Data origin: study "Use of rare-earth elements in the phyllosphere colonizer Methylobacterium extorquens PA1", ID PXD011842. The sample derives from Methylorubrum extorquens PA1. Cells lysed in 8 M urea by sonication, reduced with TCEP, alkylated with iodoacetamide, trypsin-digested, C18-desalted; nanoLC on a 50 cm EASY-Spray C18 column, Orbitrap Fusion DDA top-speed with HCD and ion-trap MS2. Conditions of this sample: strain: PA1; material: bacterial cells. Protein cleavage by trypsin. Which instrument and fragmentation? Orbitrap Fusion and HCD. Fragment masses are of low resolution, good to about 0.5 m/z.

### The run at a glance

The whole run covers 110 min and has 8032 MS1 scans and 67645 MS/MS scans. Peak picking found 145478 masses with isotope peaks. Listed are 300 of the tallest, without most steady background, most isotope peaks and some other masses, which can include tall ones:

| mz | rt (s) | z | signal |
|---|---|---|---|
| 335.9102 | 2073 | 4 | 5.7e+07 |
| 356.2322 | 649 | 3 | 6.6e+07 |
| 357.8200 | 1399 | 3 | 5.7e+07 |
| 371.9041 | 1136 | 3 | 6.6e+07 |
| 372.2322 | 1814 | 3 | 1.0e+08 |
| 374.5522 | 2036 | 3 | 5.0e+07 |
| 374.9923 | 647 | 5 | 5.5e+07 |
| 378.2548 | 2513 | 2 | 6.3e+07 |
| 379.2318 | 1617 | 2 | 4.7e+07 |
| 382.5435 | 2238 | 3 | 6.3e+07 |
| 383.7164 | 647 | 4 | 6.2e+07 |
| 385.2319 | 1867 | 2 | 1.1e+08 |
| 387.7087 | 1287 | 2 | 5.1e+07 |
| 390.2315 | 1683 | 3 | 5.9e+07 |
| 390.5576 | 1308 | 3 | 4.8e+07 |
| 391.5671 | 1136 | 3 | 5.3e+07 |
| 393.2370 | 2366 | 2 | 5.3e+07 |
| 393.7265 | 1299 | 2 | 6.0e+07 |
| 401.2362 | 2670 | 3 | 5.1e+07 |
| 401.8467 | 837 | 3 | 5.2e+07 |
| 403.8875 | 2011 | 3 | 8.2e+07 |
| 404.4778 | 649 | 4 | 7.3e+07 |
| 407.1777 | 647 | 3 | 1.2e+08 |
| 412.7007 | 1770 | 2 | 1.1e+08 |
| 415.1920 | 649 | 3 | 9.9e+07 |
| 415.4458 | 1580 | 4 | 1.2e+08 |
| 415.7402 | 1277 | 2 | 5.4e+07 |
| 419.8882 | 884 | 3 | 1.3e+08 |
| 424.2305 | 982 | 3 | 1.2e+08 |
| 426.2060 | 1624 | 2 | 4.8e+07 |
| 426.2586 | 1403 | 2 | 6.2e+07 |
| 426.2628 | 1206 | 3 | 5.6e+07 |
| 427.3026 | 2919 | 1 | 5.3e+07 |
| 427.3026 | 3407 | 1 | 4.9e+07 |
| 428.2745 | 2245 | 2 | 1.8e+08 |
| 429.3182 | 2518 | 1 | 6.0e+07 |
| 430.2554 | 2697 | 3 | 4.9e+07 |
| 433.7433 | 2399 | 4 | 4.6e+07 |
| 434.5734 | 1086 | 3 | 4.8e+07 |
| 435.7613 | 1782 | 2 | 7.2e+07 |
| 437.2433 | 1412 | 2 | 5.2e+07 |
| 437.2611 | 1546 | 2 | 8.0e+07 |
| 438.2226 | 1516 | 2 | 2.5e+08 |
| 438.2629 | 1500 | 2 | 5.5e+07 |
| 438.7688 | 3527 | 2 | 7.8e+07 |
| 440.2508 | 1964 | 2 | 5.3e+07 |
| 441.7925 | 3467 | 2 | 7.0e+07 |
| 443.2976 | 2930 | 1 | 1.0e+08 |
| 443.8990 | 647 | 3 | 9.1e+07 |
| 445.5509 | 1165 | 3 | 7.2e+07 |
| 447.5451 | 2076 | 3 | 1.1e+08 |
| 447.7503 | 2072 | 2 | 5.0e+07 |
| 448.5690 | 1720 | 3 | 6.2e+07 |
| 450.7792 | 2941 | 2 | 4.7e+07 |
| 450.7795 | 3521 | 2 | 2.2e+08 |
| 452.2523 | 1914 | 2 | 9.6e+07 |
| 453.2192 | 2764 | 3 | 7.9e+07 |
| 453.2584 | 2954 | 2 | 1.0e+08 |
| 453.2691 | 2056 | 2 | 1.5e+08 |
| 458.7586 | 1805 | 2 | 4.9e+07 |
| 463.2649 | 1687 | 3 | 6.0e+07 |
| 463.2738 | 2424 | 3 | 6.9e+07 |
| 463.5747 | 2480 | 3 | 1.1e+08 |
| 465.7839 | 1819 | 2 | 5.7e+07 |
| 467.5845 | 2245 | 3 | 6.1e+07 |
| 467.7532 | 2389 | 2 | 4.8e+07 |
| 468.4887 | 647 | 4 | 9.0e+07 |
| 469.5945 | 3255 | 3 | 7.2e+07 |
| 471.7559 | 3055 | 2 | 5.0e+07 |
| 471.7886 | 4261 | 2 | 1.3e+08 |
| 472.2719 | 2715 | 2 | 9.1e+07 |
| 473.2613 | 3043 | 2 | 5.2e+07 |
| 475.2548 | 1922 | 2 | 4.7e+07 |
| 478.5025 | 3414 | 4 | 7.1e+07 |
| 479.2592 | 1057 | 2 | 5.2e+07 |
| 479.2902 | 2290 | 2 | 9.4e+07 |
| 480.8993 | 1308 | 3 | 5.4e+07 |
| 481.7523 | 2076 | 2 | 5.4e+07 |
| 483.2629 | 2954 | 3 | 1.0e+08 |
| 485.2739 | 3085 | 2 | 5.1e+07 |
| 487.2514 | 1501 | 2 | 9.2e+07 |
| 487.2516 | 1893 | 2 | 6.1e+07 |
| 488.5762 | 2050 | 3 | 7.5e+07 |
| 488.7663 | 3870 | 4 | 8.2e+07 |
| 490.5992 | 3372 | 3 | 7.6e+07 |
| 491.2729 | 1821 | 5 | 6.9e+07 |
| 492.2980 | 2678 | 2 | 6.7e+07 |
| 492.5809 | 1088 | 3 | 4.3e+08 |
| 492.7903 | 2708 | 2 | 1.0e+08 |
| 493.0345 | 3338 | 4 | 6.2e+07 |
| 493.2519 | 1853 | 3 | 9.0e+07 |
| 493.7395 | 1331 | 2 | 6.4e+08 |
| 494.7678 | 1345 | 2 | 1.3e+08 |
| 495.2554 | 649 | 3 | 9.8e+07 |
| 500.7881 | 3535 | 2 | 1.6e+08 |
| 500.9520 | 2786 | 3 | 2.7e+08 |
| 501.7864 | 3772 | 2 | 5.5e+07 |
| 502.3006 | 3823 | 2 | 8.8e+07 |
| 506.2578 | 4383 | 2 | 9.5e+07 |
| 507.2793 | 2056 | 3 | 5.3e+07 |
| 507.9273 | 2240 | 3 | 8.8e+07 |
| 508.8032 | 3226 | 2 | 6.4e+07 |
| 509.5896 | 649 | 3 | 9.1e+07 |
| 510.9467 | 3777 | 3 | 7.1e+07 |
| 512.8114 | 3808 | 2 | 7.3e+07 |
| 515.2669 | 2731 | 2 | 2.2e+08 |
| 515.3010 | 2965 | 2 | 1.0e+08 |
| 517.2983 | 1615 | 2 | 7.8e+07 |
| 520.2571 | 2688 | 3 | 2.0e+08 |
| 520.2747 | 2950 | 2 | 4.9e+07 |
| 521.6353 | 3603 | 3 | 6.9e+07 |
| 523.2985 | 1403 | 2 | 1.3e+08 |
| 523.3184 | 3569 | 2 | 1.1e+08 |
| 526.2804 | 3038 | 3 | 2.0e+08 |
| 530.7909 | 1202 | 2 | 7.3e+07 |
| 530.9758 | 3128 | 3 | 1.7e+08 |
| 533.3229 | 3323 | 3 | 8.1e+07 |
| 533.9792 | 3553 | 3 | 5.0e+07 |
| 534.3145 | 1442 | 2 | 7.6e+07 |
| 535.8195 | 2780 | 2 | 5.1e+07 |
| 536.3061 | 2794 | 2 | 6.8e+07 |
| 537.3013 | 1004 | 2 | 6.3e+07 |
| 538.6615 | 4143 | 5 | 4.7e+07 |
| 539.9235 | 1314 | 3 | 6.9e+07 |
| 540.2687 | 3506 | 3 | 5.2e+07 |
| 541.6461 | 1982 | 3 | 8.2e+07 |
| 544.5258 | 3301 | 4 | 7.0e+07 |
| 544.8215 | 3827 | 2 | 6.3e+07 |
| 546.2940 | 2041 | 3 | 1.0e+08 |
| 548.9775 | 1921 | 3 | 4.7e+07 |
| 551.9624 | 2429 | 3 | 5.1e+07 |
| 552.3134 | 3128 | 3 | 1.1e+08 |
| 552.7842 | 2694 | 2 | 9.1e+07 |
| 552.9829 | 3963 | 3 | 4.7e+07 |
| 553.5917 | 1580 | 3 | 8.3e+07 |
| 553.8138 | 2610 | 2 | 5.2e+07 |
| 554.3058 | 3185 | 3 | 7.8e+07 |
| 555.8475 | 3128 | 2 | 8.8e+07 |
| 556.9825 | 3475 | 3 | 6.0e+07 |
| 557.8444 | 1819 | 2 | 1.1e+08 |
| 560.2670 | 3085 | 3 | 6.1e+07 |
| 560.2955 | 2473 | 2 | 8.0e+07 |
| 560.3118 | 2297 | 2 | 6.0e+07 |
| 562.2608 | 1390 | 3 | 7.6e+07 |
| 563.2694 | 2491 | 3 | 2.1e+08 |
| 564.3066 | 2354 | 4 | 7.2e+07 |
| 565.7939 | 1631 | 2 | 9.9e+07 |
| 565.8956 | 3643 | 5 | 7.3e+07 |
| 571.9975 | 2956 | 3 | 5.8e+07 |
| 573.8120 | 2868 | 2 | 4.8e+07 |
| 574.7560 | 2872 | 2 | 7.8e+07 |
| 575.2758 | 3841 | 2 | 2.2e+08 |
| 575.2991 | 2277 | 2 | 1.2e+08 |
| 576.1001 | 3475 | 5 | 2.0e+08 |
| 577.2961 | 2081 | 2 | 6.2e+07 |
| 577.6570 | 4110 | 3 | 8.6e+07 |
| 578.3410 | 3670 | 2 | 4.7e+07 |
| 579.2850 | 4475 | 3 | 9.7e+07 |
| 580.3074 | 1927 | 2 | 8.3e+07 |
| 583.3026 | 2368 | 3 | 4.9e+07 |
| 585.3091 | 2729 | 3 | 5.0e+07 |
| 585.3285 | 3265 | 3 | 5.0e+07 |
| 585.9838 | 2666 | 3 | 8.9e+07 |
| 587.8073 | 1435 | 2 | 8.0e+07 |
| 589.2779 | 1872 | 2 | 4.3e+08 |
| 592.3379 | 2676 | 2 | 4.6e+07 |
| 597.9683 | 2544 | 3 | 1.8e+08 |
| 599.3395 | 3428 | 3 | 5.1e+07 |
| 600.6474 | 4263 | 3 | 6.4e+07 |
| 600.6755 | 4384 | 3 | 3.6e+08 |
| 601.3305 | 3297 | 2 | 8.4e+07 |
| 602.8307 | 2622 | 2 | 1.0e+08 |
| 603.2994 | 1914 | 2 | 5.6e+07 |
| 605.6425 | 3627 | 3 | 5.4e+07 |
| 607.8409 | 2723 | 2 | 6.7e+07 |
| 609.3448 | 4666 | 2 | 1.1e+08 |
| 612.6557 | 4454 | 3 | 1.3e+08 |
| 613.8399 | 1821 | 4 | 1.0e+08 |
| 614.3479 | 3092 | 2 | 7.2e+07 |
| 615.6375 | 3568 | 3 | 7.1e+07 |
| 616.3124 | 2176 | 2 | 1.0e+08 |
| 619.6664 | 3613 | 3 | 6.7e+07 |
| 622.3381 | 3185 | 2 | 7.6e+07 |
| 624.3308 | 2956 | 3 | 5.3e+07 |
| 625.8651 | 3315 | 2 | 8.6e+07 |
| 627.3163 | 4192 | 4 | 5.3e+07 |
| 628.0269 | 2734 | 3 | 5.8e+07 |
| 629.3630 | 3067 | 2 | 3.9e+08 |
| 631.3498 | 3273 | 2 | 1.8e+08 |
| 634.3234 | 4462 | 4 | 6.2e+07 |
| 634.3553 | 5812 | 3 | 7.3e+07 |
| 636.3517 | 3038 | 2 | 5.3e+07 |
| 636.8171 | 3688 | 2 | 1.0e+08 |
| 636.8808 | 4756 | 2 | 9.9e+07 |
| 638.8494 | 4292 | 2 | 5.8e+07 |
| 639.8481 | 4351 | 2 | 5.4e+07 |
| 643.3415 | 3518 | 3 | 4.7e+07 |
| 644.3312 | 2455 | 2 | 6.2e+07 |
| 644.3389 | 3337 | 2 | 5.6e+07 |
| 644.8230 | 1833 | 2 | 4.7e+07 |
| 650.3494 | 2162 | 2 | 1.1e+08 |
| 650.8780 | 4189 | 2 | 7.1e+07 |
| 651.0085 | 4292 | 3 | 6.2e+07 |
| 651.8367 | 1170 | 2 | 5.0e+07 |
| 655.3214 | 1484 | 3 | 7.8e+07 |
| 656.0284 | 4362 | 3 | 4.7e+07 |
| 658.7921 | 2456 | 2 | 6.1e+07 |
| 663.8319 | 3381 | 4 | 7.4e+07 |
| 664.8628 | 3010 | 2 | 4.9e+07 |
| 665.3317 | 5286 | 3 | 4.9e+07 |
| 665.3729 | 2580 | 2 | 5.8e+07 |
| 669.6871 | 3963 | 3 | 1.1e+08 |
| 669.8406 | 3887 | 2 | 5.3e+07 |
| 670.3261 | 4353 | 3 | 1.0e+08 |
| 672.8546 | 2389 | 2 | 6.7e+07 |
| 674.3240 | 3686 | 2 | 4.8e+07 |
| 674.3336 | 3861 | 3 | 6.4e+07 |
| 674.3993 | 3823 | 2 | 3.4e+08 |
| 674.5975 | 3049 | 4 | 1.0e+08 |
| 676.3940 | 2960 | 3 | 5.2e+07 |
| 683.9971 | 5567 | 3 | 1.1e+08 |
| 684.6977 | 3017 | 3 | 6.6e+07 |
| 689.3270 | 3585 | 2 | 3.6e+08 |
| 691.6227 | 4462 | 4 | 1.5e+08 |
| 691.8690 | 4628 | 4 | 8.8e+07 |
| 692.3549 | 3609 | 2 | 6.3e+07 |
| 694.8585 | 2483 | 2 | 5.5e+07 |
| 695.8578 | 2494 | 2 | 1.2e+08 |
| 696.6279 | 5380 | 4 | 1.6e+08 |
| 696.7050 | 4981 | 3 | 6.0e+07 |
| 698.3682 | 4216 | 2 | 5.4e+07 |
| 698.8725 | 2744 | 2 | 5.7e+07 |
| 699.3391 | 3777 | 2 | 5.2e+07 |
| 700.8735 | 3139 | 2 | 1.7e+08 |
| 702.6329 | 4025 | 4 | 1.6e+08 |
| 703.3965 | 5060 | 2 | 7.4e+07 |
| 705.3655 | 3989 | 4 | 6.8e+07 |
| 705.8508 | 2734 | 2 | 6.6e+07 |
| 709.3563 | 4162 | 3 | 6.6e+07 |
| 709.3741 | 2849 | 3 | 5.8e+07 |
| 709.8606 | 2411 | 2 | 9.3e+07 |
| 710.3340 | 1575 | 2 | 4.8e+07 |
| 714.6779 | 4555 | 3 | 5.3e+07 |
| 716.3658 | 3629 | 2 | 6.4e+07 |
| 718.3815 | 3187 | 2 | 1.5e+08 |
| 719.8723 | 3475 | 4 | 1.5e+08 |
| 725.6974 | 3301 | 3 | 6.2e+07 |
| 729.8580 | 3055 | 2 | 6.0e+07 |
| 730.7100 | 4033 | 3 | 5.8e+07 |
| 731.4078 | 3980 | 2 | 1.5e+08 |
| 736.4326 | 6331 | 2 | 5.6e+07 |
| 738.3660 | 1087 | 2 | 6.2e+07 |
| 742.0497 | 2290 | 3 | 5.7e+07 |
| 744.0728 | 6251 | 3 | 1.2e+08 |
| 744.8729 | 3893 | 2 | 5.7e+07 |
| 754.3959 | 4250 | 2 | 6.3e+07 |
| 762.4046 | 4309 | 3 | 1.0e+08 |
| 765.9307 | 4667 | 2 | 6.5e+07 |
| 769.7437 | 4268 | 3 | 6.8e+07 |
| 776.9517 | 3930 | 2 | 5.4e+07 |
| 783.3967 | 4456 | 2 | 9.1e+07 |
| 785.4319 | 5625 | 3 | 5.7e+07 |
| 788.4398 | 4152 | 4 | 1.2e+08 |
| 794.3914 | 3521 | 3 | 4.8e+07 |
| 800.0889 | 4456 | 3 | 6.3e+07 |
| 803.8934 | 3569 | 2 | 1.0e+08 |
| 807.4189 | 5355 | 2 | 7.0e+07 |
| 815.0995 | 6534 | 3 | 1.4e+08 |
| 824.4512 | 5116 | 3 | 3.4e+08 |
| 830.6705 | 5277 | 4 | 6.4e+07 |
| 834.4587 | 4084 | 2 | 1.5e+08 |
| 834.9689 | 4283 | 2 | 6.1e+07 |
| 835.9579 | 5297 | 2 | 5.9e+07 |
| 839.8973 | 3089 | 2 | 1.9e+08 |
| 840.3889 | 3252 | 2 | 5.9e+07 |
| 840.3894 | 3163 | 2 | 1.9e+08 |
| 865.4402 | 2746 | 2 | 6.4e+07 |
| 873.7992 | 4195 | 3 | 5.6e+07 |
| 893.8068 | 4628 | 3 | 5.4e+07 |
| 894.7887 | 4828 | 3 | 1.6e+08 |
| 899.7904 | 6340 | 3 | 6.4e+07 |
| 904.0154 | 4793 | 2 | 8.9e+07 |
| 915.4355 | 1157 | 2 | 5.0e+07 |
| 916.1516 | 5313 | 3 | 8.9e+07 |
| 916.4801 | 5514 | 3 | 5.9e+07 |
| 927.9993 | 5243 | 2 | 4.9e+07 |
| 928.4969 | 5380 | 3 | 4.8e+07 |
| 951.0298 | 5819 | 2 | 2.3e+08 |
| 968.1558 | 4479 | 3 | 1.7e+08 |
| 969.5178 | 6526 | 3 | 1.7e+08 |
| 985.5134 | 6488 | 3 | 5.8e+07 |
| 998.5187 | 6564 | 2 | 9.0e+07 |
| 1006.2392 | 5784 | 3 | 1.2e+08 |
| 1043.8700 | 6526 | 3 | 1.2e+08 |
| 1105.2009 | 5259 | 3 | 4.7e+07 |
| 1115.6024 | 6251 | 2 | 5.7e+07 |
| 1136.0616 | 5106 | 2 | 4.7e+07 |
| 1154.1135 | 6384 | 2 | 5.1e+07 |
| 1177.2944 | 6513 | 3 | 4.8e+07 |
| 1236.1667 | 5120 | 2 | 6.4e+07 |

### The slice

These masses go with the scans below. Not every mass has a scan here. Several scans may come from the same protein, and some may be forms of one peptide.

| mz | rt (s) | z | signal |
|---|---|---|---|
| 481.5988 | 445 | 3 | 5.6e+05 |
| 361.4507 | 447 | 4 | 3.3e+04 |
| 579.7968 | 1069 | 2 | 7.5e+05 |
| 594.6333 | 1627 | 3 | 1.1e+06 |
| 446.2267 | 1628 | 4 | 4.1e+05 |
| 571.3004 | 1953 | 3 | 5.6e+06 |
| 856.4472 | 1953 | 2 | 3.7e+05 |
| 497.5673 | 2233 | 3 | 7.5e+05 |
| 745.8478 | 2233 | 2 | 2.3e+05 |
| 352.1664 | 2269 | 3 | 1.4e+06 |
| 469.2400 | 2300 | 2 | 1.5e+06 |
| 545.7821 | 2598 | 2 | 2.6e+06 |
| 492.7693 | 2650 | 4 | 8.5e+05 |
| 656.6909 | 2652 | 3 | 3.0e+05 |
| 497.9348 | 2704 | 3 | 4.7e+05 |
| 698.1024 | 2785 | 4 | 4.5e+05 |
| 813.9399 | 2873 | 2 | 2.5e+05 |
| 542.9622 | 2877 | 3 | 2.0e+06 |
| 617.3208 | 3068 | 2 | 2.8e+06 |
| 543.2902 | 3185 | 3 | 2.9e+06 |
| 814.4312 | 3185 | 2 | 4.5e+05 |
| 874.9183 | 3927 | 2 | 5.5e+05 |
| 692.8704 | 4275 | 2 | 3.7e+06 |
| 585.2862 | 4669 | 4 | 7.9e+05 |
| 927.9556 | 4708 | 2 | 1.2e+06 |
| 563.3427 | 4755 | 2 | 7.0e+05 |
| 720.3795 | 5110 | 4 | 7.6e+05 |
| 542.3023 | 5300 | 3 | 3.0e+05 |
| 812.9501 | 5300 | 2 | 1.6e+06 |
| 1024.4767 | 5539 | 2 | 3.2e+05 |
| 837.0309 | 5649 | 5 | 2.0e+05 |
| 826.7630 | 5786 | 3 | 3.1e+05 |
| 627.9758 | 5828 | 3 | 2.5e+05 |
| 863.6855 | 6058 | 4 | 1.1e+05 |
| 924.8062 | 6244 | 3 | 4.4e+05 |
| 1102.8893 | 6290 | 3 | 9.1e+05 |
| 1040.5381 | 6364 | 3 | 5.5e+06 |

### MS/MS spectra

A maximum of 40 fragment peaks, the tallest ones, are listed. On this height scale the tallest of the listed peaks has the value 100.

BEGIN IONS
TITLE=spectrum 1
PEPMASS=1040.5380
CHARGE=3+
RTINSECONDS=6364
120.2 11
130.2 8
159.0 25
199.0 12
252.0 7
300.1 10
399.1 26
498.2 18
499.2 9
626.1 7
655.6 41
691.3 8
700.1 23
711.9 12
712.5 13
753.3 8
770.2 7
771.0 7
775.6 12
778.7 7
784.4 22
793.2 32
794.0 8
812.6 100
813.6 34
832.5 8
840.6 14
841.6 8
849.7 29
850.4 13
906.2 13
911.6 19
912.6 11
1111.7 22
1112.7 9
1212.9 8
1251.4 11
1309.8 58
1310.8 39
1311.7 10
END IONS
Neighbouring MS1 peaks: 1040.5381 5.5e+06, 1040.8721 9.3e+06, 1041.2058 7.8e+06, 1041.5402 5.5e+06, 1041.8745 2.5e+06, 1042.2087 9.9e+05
Proposed peptide: FRDDQFAAGENFWLIPTAEVPLTNLVR
Match probability: 90%
Protein: Serine--tRNA ligase (serS, A9VY49, Methylorubrum extorquens)
Peak identities: imm. F (120.2), imm. W (159.0), y12++ (655.6), b12++ (700.1), y13++ (711.9), b13++ (793.2), y7 (812.6), y7 iso1 (813.6), b14-H2O++ (840.6), b14++ (849.7), b15++ (906.2), y8 (911.6), y8 iso1 (912.6), y10 (1111.7), y10 iso1 (1112.7), y11 (1212.9), y12 (1309.8), y12 iso1 (1310.8)

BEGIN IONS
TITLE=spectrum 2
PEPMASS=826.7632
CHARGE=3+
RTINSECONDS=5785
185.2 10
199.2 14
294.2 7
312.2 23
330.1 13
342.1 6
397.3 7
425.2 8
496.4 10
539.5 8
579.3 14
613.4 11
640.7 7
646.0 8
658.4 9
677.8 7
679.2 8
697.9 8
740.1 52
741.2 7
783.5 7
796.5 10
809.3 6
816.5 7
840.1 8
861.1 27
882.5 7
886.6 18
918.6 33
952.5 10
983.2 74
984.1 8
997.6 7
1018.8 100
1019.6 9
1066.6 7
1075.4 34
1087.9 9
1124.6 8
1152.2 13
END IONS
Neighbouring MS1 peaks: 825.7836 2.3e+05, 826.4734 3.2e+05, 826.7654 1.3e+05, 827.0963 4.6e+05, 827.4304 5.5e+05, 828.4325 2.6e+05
Proposed peptide: ESILAEDELPLRFTALTPC[Carbamidomethyl]FR
Match probability: 99%
Protein: Serine--tRNA ligase (serS, A9VY49, Methylorubrum extorquens)
Peak identities: b2-H2O (199.2), b3-H2O (312.2), b3 (330.1), y6++ (397.3), b4-H2O (425.2), b5-H2O (496.4), y4 (579.3), y12++ (740.1), y13++ (796.5), y14++ (861.1), y15++ (918.6), y16++ (983.2), y17++ (1018.8), y18++ (1075.4)

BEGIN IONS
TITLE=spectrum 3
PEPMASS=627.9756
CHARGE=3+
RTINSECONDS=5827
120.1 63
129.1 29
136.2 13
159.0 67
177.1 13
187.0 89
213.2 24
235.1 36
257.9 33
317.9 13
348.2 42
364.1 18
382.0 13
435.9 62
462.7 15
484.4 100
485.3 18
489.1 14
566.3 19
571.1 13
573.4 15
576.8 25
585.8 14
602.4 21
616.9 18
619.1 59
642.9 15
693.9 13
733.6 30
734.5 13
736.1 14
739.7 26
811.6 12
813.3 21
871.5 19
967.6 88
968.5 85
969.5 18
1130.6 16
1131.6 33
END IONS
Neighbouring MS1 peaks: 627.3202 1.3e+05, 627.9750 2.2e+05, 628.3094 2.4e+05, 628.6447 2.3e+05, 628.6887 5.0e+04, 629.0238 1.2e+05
Proposed peptide: DAAFSFLYPHMLAGWR
Match probability: 99%
Protein: Hydrogenobyrinate a,c-diamide synthase (cobB, A0AAX3WK85, Methylorubrum extorquens)
Peak identities: imm. F (120.1), imm. Y (136.2), imm. W (159.0), b2 (187.0), b3 (257.9), y7++ (435.9), y8++ (484.4), y4 (489.1), y5 (602.4), y6 (733.6), y6 iso1 (734.5), y12++ (739.7), y13++ (813.3), y8 (967.6), y9 (1130.6), b10-H2O (1131.6)

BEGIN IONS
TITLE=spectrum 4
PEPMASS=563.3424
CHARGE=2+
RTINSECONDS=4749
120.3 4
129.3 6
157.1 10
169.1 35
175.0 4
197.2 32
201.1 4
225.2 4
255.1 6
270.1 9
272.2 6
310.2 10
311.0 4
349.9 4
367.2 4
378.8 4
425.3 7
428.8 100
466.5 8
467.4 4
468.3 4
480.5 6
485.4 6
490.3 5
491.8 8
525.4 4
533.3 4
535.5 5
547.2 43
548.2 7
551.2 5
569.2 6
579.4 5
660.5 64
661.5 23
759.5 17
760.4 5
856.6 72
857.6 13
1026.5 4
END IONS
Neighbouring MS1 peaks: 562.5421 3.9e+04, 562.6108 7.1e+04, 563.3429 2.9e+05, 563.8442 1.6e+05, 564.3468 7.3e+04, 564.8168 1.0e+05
Proposed peptide: VGLPVLGAFPR
Match probability: 99%
Protein: Hydrogenobyrinate a,c-diamide synthase (cobB, A0AAX3WK85, Methylorubrum extorquens)
Peak identities: imm. F (120.3), a2 (129.3), b2 (157.1), y1 (175.0), b3 (270.1), y2 (272.2), b4 (367.2), y8++ (428.8), b5 (466.5), y9++ (485.4), y4 (490.3), y5 (547.2), y5 iso1 (548.2), b6 (579.4), y6 (660.5), y6 iso1 (661.5), y7 (759.5), y7 iso1 (760.4), y8 (856.6), y8 iso1 (857.6)

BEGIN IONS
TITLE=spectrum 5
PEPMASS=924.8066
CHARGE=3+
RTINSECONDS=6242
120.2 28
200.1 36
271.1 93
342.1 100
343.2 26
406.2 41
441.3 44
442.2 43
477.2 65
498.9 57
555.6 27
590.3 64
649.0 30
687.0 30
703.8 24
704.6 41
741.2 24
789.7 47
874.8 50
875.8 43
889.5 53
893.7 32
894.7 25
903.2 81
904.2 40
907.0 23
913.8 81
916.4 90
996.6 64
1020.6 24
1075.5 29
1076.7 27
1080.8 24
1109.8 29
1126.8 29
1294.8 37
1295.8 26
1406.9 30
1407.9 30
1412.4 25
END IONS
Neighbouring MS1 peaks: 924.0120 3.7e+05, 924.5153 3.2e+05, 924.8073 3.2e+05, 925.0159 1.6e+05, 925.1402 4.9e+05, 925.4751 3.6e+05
Proposed peptide: NLPDRTVEALFSGPAESVDALLAAC[Carbamidomethyl]R
Match probability: 90%
Protein: acylphosphatase (acyP, A0A2N9APY7, Methylorubrum extorquens)
Peak identities: imm. F (120.2), a2 (200.1), y3 (406.2), y4 (477.2), b9++ (498.9), b10++ (555.6), y5 (590.3), y13++ (687.0), b14-NH3++ (741.2), y8 (889.5), b9 (996.6), y10 (1075.5), b10 (1109.8)

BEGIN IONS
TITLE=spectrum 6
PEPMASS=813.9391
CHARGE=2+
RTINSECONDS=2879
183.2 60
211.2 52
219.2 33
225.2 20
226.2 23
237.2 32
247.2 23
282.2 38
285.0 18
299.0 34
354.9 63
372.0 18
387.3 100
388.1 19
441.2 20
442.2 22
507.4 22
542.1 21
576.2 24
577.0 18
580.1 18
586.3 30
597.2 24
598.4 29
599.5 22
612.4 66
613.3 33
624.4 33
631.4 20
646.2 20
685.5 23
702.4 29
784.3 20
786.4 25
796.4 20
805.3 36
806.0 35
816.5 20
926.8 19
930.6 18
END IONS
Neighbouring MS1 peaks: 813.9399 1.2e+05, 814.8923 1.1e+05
Proposed peptide: GVGFVHTLNGSGVAVGR
Match probability: 90%
Protein: Serine--tRNA ligase (serS, A9VY49, Methylorubrum extorquens)
Peak identities: b5-H2O (442.2), b6 (597.2), y8-NH3 (685.5), y8 (702.4), prec-H2O++ (805.3), y9 (816.5)

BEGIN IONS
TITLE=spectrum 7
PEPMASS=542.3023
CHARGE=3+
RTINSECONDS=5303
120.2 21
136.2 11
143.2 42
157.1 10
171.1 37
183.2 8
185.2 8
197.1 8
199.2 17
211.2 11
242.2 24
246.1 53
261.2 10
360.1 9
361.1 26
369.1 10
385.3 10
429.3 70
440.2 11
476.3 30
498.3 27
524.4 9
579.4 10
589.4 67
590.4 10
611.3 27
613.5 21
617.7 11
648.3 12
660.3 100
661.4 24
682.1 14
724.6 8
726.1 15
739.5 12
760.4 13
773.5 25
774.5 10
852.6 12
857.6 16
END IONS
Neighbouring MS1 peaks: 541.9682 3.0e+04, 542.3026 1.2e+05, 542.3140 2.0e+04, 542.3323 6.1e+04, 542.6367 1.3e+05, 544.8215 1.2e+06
Proposed peptide: GLAPLSAELIALDDAR
Match probability: 99%
Protein: Serine--tRNA ligase (serS, A9VY49, Methylorubrum extorquens)
Peak identities: a2 (143.2), y1-H2O (157.1), b2 (171.1), b3 (242.2), y2 (246.1), y3 (361.1), y4 (476.3), y5 (589.4), y5 iso1 (590.4), y6 (660.3), y6 iso1 (661.4), b15++ (726.1), b8 (739.5), y7 (773.5), y7 iso1 (774.5), b9 (852.6)

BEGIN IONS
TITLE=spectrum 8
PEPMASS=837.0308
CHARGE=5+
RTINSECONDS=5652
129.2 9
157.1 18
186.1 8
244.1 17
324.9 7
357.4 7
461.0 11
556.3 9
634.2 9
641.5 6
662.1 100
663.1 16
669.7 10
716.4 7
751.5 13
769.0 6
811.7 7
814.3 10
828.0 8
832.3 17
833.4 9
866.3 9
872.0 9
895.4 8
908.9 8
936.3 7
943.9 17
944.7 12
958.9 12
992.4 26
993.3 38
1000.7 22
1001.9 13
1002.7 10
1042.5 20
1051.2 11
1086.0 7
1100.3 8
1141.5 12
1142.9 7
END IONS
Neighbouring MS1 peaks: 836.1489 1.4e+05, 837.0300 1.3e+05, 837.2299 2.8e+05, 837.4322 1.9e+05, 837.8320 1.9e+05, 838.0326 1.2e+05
Proposed peptide: ALGQFMLDLHTGEHGYTEVVPPVLVREEAMFGTAQLPK
Match probability: 60%
Runners-up: other 40%
Protein: Serine--tRNA ligase (serS, A9VY49, Methylorubrum extorquens), if the peptide is right
Peak identities: a2 (157.1), y2 (244.1), y3 (357.4), y5 (556.3), b17++ (936.3), y9 (992.4), b20++ (1100.3)

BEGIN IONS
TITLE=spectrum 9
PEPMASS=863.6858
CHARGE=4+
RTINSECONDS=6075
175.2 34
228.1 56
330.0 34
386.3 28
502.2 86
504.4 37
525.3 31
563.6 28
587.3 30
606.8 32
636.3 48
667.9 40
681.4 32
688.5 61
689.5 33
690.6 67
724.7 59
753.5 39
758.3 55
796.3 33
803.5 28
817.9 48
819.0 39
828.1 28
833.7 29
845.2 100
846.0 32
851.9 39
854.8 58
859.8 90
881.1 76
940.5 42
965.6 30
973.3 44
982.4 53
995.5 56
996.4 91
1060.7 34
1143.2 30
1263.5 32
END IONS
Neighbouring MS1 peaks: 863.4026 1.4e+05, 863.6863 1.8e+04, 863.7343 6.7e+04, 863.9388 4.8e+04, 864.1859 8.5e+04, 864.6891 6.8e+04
Proposed peptide: no peptide assigned

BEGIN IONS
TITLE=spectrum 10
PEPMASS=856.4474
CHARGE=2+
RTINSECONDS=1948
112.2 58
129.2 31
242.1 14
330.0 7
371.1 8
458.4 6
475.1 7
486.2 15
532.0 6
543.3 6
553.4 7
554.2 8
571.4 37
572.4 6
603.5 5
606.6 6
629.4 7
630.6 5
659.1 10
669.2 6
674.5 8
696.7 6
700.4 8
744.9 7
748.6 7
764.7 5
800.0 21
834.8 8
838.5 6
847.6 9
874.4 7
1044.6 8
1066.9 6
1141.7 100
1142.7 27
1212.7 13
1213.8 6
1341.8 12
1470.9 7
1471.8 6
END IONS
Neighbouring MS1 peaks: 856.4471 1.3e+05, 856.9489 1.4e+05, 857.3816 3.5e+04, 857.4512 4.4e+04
Proposed peptide: LKEEAPGLEAAQGEAAK
Match probability: 99%
Protein: Serine--tRNA ligase (serS, A9VY49, Methylorubrum extorquens)
Peak identities: y1-H2O (129.2), b2 (242.1), b3 (371.1), y5-NH3 (458.4), y5 (475.1), a5 (543.3), b5-H2O (553.4), b5-NH3 (554.2), b5 (571.4), b5 iso1 (572.4), y6 (603.5), y7 (674.5), y16++ (800.0), b8 (838.5), prec-H2O++ (847.6), y9 (874.4), y11 (1044.6), y12 (1141.7), y12 iso1 (1142.7), y13 (1212.7), y13 iso1 (1213.8), y14 (1341.8), y15 (1470.9), y15 iso1 (1471.8)

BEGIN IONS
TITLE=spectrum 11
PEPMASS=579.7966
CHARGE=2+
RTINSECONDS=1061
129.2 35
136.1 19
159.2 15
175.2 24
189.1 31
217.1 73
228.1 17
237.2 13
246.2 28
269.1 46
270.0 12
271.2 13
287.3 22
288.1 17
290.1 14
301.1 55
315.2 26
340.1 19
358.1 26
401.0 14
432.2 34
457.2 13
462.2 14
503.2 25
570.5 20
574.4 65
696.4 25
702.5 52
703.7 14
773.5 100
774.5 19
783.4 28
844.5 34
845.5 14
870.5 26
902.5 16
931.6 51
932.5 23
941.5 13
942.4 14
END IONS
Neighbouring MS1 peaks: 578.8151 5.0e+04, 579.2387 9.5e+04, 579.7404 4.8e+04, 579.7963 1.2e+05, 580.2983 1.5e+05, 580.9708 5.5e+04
Proposed peptide: GAVSAAQAAQER
Match probability: 99%
Protein: Serine--tRNA ligase (serS, A9VY49, Methylorubrum extorquens)
Peak identities: b2 (129.2), y1 (175.2), a4 (287.3), b4 (315.2), y3 (432.2), y5 (574.4), y6 (702.5), y6 iso1 (703.7), y7 (773.5), y7 iso1 (774.5), y8 (844.5), y8 iso1 (845.5), y9 (931.6), y9 iso1 (932.5)

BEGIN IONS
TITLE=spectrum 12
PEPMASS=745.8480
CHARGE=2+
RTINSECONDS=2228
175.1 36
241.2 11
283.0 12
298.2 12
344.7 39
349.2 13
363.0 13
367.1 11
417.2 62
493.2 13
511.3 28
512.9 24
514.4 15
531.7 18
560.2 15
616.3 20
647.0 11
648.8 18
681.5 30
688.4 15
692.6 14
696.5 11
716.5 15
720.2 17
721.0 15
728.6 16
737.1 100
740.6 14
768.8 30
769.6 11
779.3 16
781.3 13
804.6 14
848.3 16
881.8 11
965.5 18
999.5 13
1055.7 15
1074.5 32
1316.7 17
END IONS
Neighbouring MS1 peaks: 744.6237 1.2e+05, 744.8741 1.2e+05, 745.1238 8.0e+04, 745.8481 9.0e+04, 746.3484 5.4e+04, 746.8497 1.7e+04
Proposed peptide: ENPEAFDRDLER
Match probability: 90%
Protein: Serine--tRNA ligase (serS, A9VY49, Methylorubrum extorquens)
Peak identities: y1 (175.1), y3 (417.2), y8++ (511.3), y11++ (681.5), y5 or b6 (688.4), prec-H2O++ (737.1), b9 (1074.5), b11 (1316.7)

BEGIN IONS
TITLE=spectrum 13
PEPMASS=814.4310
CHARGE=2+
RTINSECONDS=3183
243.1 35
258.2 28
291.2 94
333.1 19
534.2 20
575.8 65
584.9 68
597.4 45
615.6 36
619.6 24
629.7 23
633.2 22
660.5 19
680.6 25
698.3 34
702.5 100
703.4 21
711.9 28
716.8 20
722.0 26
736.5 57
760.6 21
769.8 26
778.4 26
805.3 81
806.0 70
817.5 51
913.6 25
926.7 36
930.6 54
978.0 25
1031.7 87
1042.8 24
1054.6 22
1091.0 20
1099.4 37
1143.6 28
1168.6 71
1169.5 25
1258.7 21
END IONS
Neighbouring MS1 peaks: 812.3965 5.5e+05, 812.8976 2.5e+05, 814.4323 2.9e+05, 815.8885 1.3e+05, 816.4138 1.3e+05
Proposed peptide: GVGFVHTLN[Deamidated]GSGVAVGR
Match probability: 90%
Protein: Serine--tRNA ligase (serS, A9VY49, Methylorubrum extorquens)
Peak identities: y12++ (584.9), b6 (597.4), b7-H2O (680.6), b7 (698.3), y8 (702.5), y8 iso1 (703.4), y15++ (736.5), prec-H2O++ (805.3), y9 (817.5), y10-NH3 (913.6), b9 (926.7), y10 (930.6), y11 (1031.7), y12 (1168.6), y12 iso1 (1169.5)

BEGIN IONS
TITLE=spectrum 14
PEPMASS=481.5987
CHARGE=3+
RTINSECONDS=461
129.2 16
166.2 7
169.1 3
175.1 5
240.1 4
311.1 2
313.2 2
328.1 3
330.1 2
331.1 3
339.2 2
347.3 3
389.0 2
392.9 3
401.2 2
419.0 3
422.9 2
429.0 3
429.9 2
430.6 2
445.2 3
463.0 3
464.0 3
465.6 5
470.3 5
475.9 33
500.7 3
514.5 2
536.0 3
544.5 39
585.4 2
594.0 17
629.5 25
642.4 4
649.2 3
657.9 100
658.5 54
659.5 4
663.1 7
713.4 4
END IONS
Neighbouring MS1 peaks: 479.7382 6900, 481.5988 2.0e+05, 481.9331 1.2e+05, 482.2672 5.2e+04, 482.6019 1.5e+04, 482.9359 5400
Proposed peptide: KGAVSAAQAAQERR
Match probability: 99%
Protein: Serine--tRNA ligase (serS, A9VY49, Methylorubrum extorquens)
Peak identities: b3++ (129.2), y1 (175.1), b3-NH3 (240.1), y2-H2O (313.2), y2 (331.1), b4-NH3 (339.2), b9++ (392.9), prec-H2O+++ (475.9), b6 (514.5), y10++ (544.5), b7 (585.4), y11++ (594.0), y12++ (629.5), y5-NH3 (642.4), y13++ (657.9)

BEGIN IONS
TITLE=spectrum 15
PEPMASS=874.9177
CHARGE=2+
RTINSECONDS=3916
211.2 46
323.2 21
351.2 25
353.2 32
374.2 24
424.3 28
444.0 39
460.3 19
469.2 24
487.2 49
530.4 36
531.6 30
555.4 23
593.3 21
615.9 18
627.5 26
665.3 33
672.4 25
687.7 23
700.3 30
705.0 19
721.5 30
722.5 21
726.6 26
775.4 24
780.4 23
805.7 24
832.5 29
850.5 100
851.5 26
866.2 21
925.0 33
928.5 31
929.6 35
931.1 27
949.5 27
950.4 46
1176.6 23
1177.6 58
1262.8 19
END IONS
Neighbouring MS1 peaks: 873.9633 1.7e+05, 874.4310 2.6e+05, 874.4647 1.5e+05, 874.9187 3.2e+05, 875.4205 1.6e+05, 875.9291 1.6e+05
Proposed peptide: NGDEAYPAMLAAIGEAR
Match probability: 45%
Runners-up: other 55%
Protein: Phospholipase D (KEC54_25530, A0AAX3WDX4, Methylorubrum extorquens), if the peptide is right
Peak identities: b5-H2O (469.2), b5 (487.2), y15-H2O++ (780.4), prec-H2O++ (866.2), b9 (949.5), a12 (1176.6), y12 (1262.8)

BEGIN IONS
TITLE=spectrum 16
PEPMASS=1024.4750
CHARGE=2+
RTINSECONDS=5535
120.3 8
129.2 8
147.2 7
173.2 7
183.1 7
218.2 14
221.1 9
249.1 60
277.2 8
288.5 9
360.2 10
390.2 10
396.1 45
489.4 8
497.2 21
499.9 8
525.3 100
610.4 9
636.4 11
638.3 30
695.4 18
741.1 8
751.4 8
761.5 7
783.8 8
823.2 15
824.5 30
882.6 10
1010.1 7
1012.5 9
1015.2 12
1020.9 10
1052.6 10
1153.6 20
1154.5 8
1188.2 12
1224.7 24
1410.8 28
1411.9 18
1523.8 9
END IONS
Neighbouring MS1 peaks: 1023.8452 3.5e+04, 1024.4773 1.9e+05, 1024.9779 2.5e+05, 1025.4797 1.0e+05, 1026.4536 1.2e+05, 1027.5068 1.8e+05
Proposed peptide: [Gln->pyro-Glu]-QHFELGEATGLMDFEAAAK
Match probability: 99%
Protein: Serine--tRNA ligase (serS, A9VY49, Methylorubrum extorquens)
Peak identities: imm. F (120.3), y1-H2O (129.2), y1 (147.2), y2 (218.2), a2 (221.1), b2 (249.1), y4 (360.2), b3 (396.1), a4 (497.2), b4 (525.3), a5 (610.4), y6 (636.4), b5 (638.3), b6 (695.4), y7 (751.4), b7 (824.5), y8 (882.6), y10 (1052.6), y11 (1153.6), y11 iso1 (1154.5), y12 (1224.7), y14 (1410.8), y14 iso1 (1411.9), y15 (1523.8)

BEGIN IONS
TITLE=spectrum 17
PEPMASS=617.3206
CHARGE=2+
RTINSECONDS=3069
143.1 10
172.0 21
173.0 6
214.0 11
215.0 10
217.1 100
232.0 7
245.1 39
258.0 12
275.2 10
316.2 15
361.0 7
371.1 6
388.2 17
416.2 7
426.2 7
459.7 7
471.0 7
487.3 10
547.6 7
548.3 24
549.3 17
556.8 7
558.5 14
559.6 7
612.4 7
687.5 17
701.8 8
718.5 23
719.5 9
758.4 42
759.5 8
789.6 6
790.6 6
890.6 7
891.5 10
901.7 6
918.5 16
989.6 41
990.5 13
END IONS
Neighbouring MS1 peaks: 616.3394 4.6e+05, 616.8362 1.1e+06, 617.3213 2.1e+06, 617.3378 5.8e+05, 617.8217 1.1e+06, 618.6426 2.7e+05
Proposed peptide: MLAC[Carbamidomethyl]AEAVLQK
Match probability: 99%
Protein: Serine--tRNA ligase (serS, A9VY49, Methylorubrum extorquens)
Peak identities: a2 (217.1), b2 (245.1), y2 (275.2), b3 (316.2), y3 (388.2), y8++ (459.7), y4 (487.3), y5 (558.5), y6 (687.5), y7 (758.4), y7 iso1 (759.5), y8-NH3 (901.7), y8 (918.5), y9 (989.6), y9 iso1 (990.5)

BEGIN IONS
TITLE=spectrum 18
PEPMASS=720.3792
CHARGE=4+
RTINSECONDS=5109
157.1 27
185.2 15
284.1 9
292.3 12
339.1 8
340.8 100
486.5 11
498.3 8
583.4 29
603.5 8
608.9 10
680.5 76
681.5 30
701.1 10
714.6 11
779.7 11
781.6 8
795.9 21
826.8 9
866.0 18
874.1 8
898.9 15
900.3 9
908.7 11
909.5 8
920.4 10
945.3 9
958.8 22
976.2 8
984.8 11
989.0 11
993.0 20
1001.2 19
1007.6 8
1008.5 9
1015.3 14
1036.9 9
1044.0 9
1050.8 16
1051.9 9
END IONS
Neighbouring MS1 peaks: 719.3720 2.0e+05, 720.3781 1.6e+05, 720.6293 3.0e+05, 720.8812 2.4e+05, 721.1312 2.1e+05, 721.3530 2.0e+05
Proposed peptide: ALGQFMLDLHTGEHGYTEVVPPVLVR
Match probability: 90%
Protein: Serine--tRNA ligase (serS, A9VY49, Methylorubrum extorquens)
Peak identities: y1-H2O or a2 (157.1), b2 (185.2), y5++ (292.3), y6++ (340.8), y4 (486.5), y5 (583.4), y6 (680.5), y6 iso1 (681.5), y7 (779.7), y15++ (826.8), y24+++ (898.9), b18++ (1001.2), y9 (1007.6), b19++ or y19-H2O++ (1050.8)

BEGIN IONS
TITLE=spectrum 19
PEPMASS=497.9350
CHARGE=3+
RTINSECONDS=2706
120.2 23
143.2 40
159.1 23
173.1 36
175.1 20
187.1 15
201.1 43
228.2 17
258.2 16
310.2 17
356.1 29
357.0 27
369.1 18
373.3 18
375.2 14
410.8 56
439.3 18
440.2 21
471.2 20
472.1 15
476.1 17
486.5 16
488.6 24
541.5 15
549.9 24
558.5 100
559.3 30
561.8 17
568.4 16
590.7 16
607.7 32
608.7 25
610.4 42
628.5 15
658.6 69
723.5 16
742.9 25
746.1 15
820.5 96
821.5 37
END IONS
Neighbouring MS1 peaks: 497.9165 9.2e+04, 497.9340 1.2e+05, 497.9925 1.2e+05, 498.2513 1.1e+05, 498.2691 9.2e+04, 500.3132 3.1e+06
Proposed peptide: VTDAEGVPLGLAGHR
Match probability: 99%
Protein: Hydrogenobyrinate a,c-diamide synthase (cobB, A0AAX3WK85, Methylorubrum extorquens)
Peak identities: a2 (173.1), y1 (175.1), b2 (201.1), y3 or b4-H2O (369.1), y8++ (410.8), y4 (440.2), y10++ (488.6), b13++ (590.7), y6 (610.4), y7 (723.5), y8 (820.5), y8 iso1 (821.5)

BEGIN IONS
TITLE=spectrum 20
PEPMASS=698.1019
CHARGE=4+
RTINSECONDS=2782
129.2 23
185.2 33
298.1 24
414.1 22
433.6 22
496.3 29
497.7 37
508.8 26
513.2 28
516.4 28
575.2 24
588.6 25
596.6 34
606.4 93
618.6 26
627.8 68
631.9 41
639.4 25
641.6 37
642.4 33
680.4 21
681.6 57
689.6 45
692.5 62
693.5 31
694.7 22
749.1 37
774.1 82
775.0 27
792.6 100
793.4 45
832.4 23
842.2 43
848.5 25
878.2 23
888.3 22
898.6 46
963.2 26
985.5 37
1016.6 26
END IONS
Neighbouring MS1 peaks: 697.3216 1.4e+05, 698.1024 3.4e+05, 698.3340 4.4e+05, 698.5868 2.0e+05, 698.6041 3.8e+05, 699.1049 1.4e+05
Proposed peptide: [Gln->pyro-Glu]-QHQFNKVELVSITAPEKSAEEHER
Match probability: 90%
Protein: Serine--tRNA ligase (serS, A9VY49, Methylorubrum extorquens)
Peak identities: b7++ (433.6), a4 (496.3), b8++ (497.7), y10++ (606.4), y12++ (692.5), y13++ (749.1), y14++ (792.6), y15++ (842.2), y16++ (898.6), y17++ (963.2), y8 (985.5)

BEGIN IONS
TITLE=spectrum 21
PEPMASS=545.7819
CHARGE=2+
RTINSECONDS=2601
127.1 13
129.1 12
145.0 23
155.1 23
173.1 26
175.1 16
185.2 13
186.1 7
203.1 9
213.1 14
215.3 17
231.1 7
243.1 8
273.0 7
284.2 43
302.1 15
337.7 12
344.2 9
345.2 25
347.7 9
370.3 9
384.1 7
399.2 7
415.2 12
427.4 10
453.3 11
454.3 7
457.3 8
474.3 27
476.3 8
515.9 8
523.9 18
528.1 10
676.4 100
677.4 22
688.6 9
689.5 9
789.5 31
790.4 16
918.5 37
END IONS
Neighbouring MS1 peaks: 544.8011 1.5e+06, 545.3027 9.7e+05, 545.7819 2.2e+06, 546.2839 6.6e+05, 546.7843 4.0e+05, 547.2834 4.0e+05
Proposed peptide: ATELMAEVAR
Match probability: 99%
Protein: Serine--tRNA ligase (serS, A9VY49, Methylorubrum extorquens)
Peak identities: a2 (145.0), b2-H2O (155.1), b2 (173.1), y1 (175.1), b3-H2O (284.2), b3 (302.1), y3 (345.2), b4 (415.2), y4-NH3 (457.3), y4 (474.3), y6 (676.4), y6 iso1 (677.4), y7 (789.5), y7 iso1 (790.4), y8 (918.5)

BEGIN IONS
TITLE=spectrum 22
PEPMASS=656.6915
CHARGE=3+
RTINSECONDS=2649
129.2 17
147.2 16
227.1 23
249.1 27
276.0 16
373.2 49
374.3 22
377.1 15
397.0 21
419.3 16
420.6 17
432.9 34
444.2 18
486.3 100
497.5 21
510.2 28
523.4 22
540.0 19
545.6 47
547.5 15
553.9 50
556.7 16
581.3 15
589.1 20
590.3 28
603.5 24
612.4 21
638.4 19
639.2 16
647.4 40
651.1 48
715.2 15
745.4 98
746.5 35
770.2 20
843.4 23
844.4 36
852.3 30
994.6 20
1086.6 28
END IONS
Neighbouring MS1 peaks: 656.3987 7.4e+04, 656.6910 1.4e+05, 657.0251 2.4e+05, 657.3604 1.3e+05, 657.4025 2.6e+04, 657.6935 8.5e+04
Proposed peptide: QHQFNKVELVSITAPEK
Match probability: 99%
Protein: Serine--tRNA ligase (serS, A9VY49, Methylorubrum extorquens)
Peak identities: y1 (147.2), b2-NH3 (249.1), y3 (373.2), b3-NH3 (377.1), y4 (444.2), b8-H2O++ (497.5), b9-H2O++ (553.9), b10-H2O++ (603.5), b10++ (612.4), y7 (745.4), y7 iso1 (746.5), y8 (844.4), y15++ (852.3), y10 (1086.6)

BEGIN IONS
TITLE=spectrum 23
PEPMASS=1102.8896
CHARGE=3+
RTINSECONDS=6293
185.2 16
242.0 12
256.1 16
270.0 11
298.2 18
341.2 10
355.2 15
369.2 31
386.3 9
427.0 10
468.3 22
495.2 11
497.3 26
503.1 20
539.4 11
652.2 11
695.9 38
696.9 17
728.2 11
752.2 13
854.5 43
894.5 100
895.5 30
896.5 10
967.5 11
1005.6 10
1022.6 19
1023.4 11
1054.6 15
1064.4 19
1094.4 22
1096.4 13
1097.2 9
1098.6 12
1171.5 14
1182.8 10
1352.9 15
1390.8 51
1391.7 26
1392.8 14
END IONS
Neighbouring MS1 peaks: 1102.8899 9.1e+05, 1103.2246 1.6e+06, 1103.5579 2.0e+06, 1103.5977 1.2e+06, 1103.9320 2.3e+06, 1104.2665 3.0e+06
Proposed peptide: ALIAVMENYQNPDGSVTIPSALQPYMGGLTR
Match probability: 90%
Protein: Serine--tRNA ligase (serS, A9VY49, Methylorubrum extorquens)
Peak identities: b2 (185.2), b3 (298.2), a4 (341.2), b4 (369.2), b5 (468.3), y13++ (695.9), b7 (728.2), y8 (894.5), y8 iso1 (895.5), b9 (1005.6), y9 (1022.6), y9 iso1 (1023.4), y13 (1390.8), y13 iso1 (1391.7)

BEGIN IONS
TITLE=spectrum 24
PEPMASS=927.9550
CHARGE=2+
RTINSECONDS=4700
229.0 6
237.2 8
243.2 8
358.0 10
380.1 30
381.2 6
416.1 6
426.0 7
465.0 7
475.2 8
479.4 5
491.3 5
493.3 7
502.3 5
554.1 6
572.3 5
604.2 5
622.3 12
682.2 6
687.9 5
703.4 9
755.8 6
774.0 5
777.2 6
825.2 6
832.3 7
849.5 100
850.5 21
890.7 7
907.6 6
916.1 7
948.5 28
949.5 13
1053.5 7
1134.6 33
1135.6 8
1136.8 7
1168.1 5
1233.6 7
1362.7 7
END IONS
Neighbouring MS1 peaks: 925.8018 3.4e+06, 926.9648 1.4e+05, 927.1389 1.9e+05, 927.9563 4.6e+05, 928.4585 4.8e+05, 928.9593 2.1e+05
Proposed peptide: TYDIEVWVPGQQTYR
Match probability: 90%
Protein: Serine--tRNA ligase (serS, A9VY49, Methylorubrum extorquens)
Peak identities: a2 (237.2), b3 (380.1), b3 iso1 (381.2), b4-H2O (475.2), b4 (493.3), b5-H2O (604.2), b5 (622.3), b6-H2O (703.4), y7 (849.5), y7 iso1 (850.5), b7 (907.6), y8 (948.5), y8 iso1 (949.5), y9 (1134.6), y9 iso1 (1135.6), y10 (1233.6), y11 (1362.7)

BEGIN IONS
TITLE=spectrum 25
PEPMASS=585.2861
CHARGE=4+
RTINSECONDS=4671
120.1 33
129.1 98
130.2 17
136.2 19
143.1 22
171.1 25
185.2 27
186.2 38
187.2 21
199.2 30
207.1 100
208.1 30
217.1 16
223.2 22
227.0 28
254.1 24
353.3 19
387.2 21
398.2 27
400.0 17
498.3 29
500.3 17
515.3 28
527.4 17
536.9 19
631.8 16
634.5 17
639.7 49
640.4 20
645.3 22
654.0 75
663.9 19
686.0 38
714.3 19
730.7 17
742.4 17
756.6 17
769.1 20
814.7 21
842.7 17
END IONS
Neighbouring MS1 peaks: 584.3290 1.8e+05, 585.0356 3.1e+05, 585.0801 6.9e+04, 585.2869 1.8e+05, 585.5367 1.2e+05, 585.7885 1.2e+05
Proposed peptide: SEPDAARSTAPWTAWGTPPSPR
Match probability: 90%
Protein: Acyl-CoA dehydrogenase (TK0001_2093, A0A2N9AMZ1, Methylorubrum extorquens)
Peak identities: b2 (217.1), y2-H2O (254.1), b5 (500.3), b13++ (686.0), b15++ (814.7)

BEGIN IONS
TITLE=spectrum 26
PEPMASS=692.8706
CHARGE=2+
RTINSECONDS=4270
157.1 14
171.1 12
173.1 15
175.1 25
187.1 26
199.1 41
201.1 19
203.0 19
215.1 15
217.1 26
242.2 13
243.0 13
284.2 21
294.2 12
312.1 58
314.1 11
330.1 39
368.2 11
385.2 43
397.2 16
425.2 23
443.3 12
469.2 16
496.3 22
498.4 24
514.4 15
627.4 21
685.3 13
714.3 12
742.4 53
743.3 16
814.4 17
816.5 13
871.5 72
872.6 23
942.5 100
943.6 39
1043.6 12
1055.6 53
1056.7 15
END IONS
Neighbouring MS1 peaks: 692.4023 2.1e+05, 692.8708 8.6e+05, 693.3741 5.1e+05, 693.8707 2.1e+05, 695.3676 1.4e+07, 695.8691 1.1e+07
Proposed peptide: ESILAEDELPLR
Match probability: 99%
Protein: Serine--tRNA ligase (serS, A9VY49, Methylorubrum extorquens)
Peak identities: y1-H2O (157.1), y1 (175.1), b2-H2O (199.1), b2 (217.1), b3 (330.1), y3 (385.2), b4 (443.3), b5-H2O (496.3), y4 (498.4), b5 (514.4), y5 (627.4), y6 (742.4), y6 iso1 (743.3), y7 (871.5), y7 iso1 (872.6), y8 (942.5), y8 iso1 (943.6), y9 (1055.6), y9 iso1 (1056.7)

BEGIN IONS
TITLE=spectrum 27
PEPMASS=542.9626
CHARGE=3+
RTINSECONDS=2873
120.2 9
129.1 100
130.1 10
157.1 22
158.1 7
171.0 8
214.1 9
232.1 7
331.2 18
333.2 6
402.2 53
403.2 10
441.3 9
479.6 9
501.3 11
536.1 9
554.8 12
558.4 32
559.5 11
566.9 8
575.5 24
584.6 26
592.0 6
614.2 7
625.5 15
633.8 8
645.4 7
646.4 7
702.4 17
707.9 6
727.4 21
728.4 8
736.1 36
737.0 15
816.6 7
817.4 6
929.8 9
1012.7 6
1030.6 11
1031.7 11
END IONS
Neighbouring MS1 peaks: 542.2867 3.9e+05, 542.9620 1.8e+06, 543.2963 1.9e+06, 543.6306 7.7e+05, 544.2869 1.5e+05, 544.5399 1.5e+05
Compared with scan 13, this peptide measures about 0.98 Da lighter. The peaks in common include scan 13's y8, y12++ and y15++.
Proposed peptide: GVGFVHTLNGSGVAVGR
Match probability: 99%
Protein: Serine--tRNA ligase (serS, A9VY49, Methylorubrum extorquens)
Peak identities: imm. F (120.2), a2 (129.1), b2 (157.1), b3 (214.1), y2 (232.1), y3 (331.2), a4 (333.2), y4 (402.2), y4 iso1 (403.2), y5 (501.3), b12-H2O++ (554.8), y6 (558.4), y6 iso1 (559.5), y12-H2O++ (575.5), y12++ (584.6), y13++ (633.8), y7 (645.4), y8 (702.4), y15++ (736.1), y9 (816.6), y11 (1030.6)

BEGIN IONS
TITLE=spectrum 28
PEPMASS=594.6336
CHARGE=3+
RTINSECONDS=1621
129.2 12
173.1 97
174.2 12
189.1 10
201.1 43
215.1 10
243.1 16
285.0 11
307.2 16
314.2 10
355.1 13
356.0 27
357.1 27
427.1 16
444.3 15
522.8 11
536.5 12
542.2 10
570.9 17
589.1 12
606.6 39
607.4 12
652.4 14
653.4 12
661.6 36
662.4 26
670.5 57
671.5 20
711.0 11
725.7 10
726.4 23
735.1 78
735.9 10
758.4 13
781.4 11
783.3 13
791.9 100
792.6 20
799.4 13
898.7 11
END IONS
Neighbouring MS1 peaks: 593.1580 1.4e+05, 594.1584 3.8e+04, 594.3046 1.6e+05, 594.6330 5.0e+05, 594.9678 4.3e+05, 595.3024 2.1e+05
Proposed peptide: SLIEQAGGKVEPEHC[Carbamidomethyl]K
Match probability: 99%
Protein: Ferritin-like domain-containing protein (KEC54_06445, A0A1P8QJF5, Methylorubrum extorquens)
Peak identities: y1-H2O (129.2), a2 (173.1), b2 (201.1), y2 (307.2), b3 (314.2), y3 (444.3), y9++ (542.2), y10++ (570.9), y11++ (606.6), y5-H2O (652.4), y12++ or y5 (670.5), y13++ (735.1), y6-H2O (781.4), y14++ (791.9), y6 (799.4)

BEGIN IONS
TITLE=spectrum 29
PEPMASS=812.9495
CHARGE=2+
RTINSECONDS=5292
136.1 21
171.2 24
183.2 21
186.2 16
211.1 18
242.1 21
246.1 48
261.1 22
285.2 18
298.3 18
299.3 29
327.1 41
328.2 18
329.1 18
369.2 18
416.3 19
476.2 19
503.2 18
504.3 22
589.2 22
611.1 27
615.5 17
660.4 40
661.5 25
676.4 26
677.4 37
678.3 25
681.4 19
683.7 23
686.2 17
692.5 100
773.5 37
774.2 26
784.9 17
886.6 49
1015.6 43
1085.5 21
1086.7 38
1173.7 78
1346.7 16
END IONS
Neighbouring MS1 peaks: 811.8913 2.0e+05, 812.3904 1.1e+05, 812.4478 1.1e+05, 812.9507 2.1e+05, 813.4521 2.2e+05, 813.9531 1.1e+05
Same neutral mass as scan 7, in a different charge state and at about the same time. Recurring here: scan 7's b2, b3, y2, y4, y5, y6 and y7.
Proposed peptide: GLAPLSAELIALDDAR
Match probability: 99%
Protein: Serine--tRNA ligase (serS, A9VY49, Methylorubrum extorquens)
Peak identities: b2 (171.2), b3 (242.1), y2 (246.1), y4 (476.2), y5 (589.2), y6 (660.4), y13-H2O++ (683.7), y13++ (692.5), y7 (773.5), y15++ (784.9), y8 (886.6), y9 (1015.6), y10 (1086.7), y11 (1173.7)

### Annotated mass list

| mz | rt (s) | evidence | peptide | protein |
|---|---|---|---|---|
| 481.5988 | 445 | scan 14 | KGAVSAAQAAQERR | serS |
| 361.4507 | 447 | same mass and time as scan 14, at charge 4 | KGAVSAAQAAQERR | serS |
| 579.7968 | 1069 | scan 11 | GAVSAAQAAQER | serS |
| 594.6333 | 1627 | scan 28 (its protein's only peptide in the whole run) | SLIEQAGGKVEPEHC[Carbamidomethyl]K | Ferritin-like domain-containing protein (A0A1P8QJF5) (rests on one peptide) |
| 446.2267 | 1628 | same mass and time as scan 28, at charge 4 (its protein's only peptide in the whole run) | SLIEQAGGKVEPEHC[Carbamidomethyl]K | Ferritin-like domain-containing protein (A0A1P8QJF5) (rests on one peptide) |
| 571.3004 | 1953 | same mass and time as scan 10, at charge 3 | LKEEAPGLEAAQGEAAK | serS |
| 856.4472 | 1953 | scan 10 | LKEEAPGLEAAQGEAAK | serS |
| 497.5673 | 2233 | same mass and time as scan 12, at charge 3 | ENPEAFDRDLER | serS |
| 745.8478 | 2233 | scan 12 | ENPEAFDRDLER | serS |
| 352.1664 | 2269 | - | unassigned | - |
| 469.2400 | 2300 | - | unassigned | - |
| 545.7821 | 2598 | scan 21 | ATELMAEVAR | serS |
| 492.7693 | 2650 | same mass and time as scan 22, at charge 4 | QHQFNKVELVSITAPEK | serS |
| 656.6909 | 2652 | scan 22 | QHQFNKVELVSITAPEK | serS |
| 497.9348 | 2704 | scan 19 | VTDAEGVPLGLAGHR | cobB |
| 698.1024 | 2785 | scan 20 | [Gln->pyro-Glu]-QHQFNKVELVSITAPEKSAEEHER | serS |
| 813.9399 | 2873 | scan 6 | GVGFVHTLNGSGVAVGR | serS |
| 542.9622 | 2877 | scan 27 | GVGFVHTLNGSGVAVGR | serS |
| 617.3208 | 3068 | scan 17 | MLAC[Carbamidomethyl]AEAVLQK | serS |
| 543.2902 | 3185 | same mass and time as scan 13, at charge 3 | GVGFVHTLN[Deamidated]GSGVAVGR | serS |
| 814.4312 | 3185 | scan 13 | GVGFVHTLN[Deamidated]GSGVAVGR | serS |
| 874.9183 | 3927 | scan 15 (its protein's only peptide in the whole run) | NGDEAYPAMLAAIGEAR (only a guess) | Phospholipase D (A0AAX3WDX4), if the peptide is right (rests on one peptide) |
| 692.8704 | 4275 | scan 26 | ESILAEDELPLR | serS |
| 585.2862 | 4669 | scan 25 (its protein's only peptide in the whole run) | SEPDAARSTAPWTAWGTPPSPR | Acyl-CoA dehydrogenase (A0A2N9AMZ1) (rests on one peptide) |
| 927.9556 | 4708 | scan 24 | TYDIEVWVPGQQTYR | serS |
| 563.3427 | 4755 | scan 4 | VGLPVLGAFPR | cobB |
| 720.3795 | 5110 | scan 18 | ALGQFMLDLHTGEHGYTEVVPPVLVR | serS |
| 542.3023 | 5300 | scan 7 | GLAPLSAELIALDDAR | serS |
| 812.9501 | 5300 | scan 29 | GLAPLSAELIALDDAR | serS |
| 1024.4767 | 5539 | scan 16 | [Gln->pyro-Glu]-QHFELGEATGLMDFEAAAK | serS |
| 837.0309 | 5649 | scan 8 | ALGQFMLDLHTGEHGYTEVVPPVLVREEAMFGTAQLPK (uncertain) | serS, if the peptide is right |
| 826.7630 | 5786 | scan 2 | ESILAEDELPLRFTALTPC[Carbamidomethyl]FR | serS |
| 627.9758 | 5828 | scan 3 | DAAFSFLYPHMLAGWR | cobB |
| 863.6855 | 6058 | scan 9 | unassigned | - |
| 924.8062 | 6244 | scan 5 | NLPDRTVEALFSGPAESVDALLAAC[Carbamidomethyl]R | acyP |
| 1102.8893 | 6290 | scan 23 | ALIAVMENYQNPDGSVTIPSALQPYMGGLTR | serS |
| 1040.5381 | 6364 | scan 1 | FRDDQFAAGENFWLIPTAEVPLTNLVR | serS |

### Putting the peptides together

- Scans 1, 2, 6, 7, 10, 11, 12, 13, 14, 16, 17, 18, 20, 21, 22, 23, 24, 26, 27 and 29: 17 peptides of Serine--tRNA ligase (serS, A9VY49, Methylorubrum extorquens). These scans cover residues 9-20, 22-51, 70-96, 140-158, 177-202, 215-262, 278-312, 334-348 and 375-422 of its 428 residues. Scan 8 may belong here too.
- Scans 3, 4 and 19: 3 peptides of Hydrogenobyrinate a,c-diamide synthase (cobB, A0AAX3WK85, Methylorubrum extorquens). These scans cover residues 172-182, 252-267 and 409-423 of its 441 residues.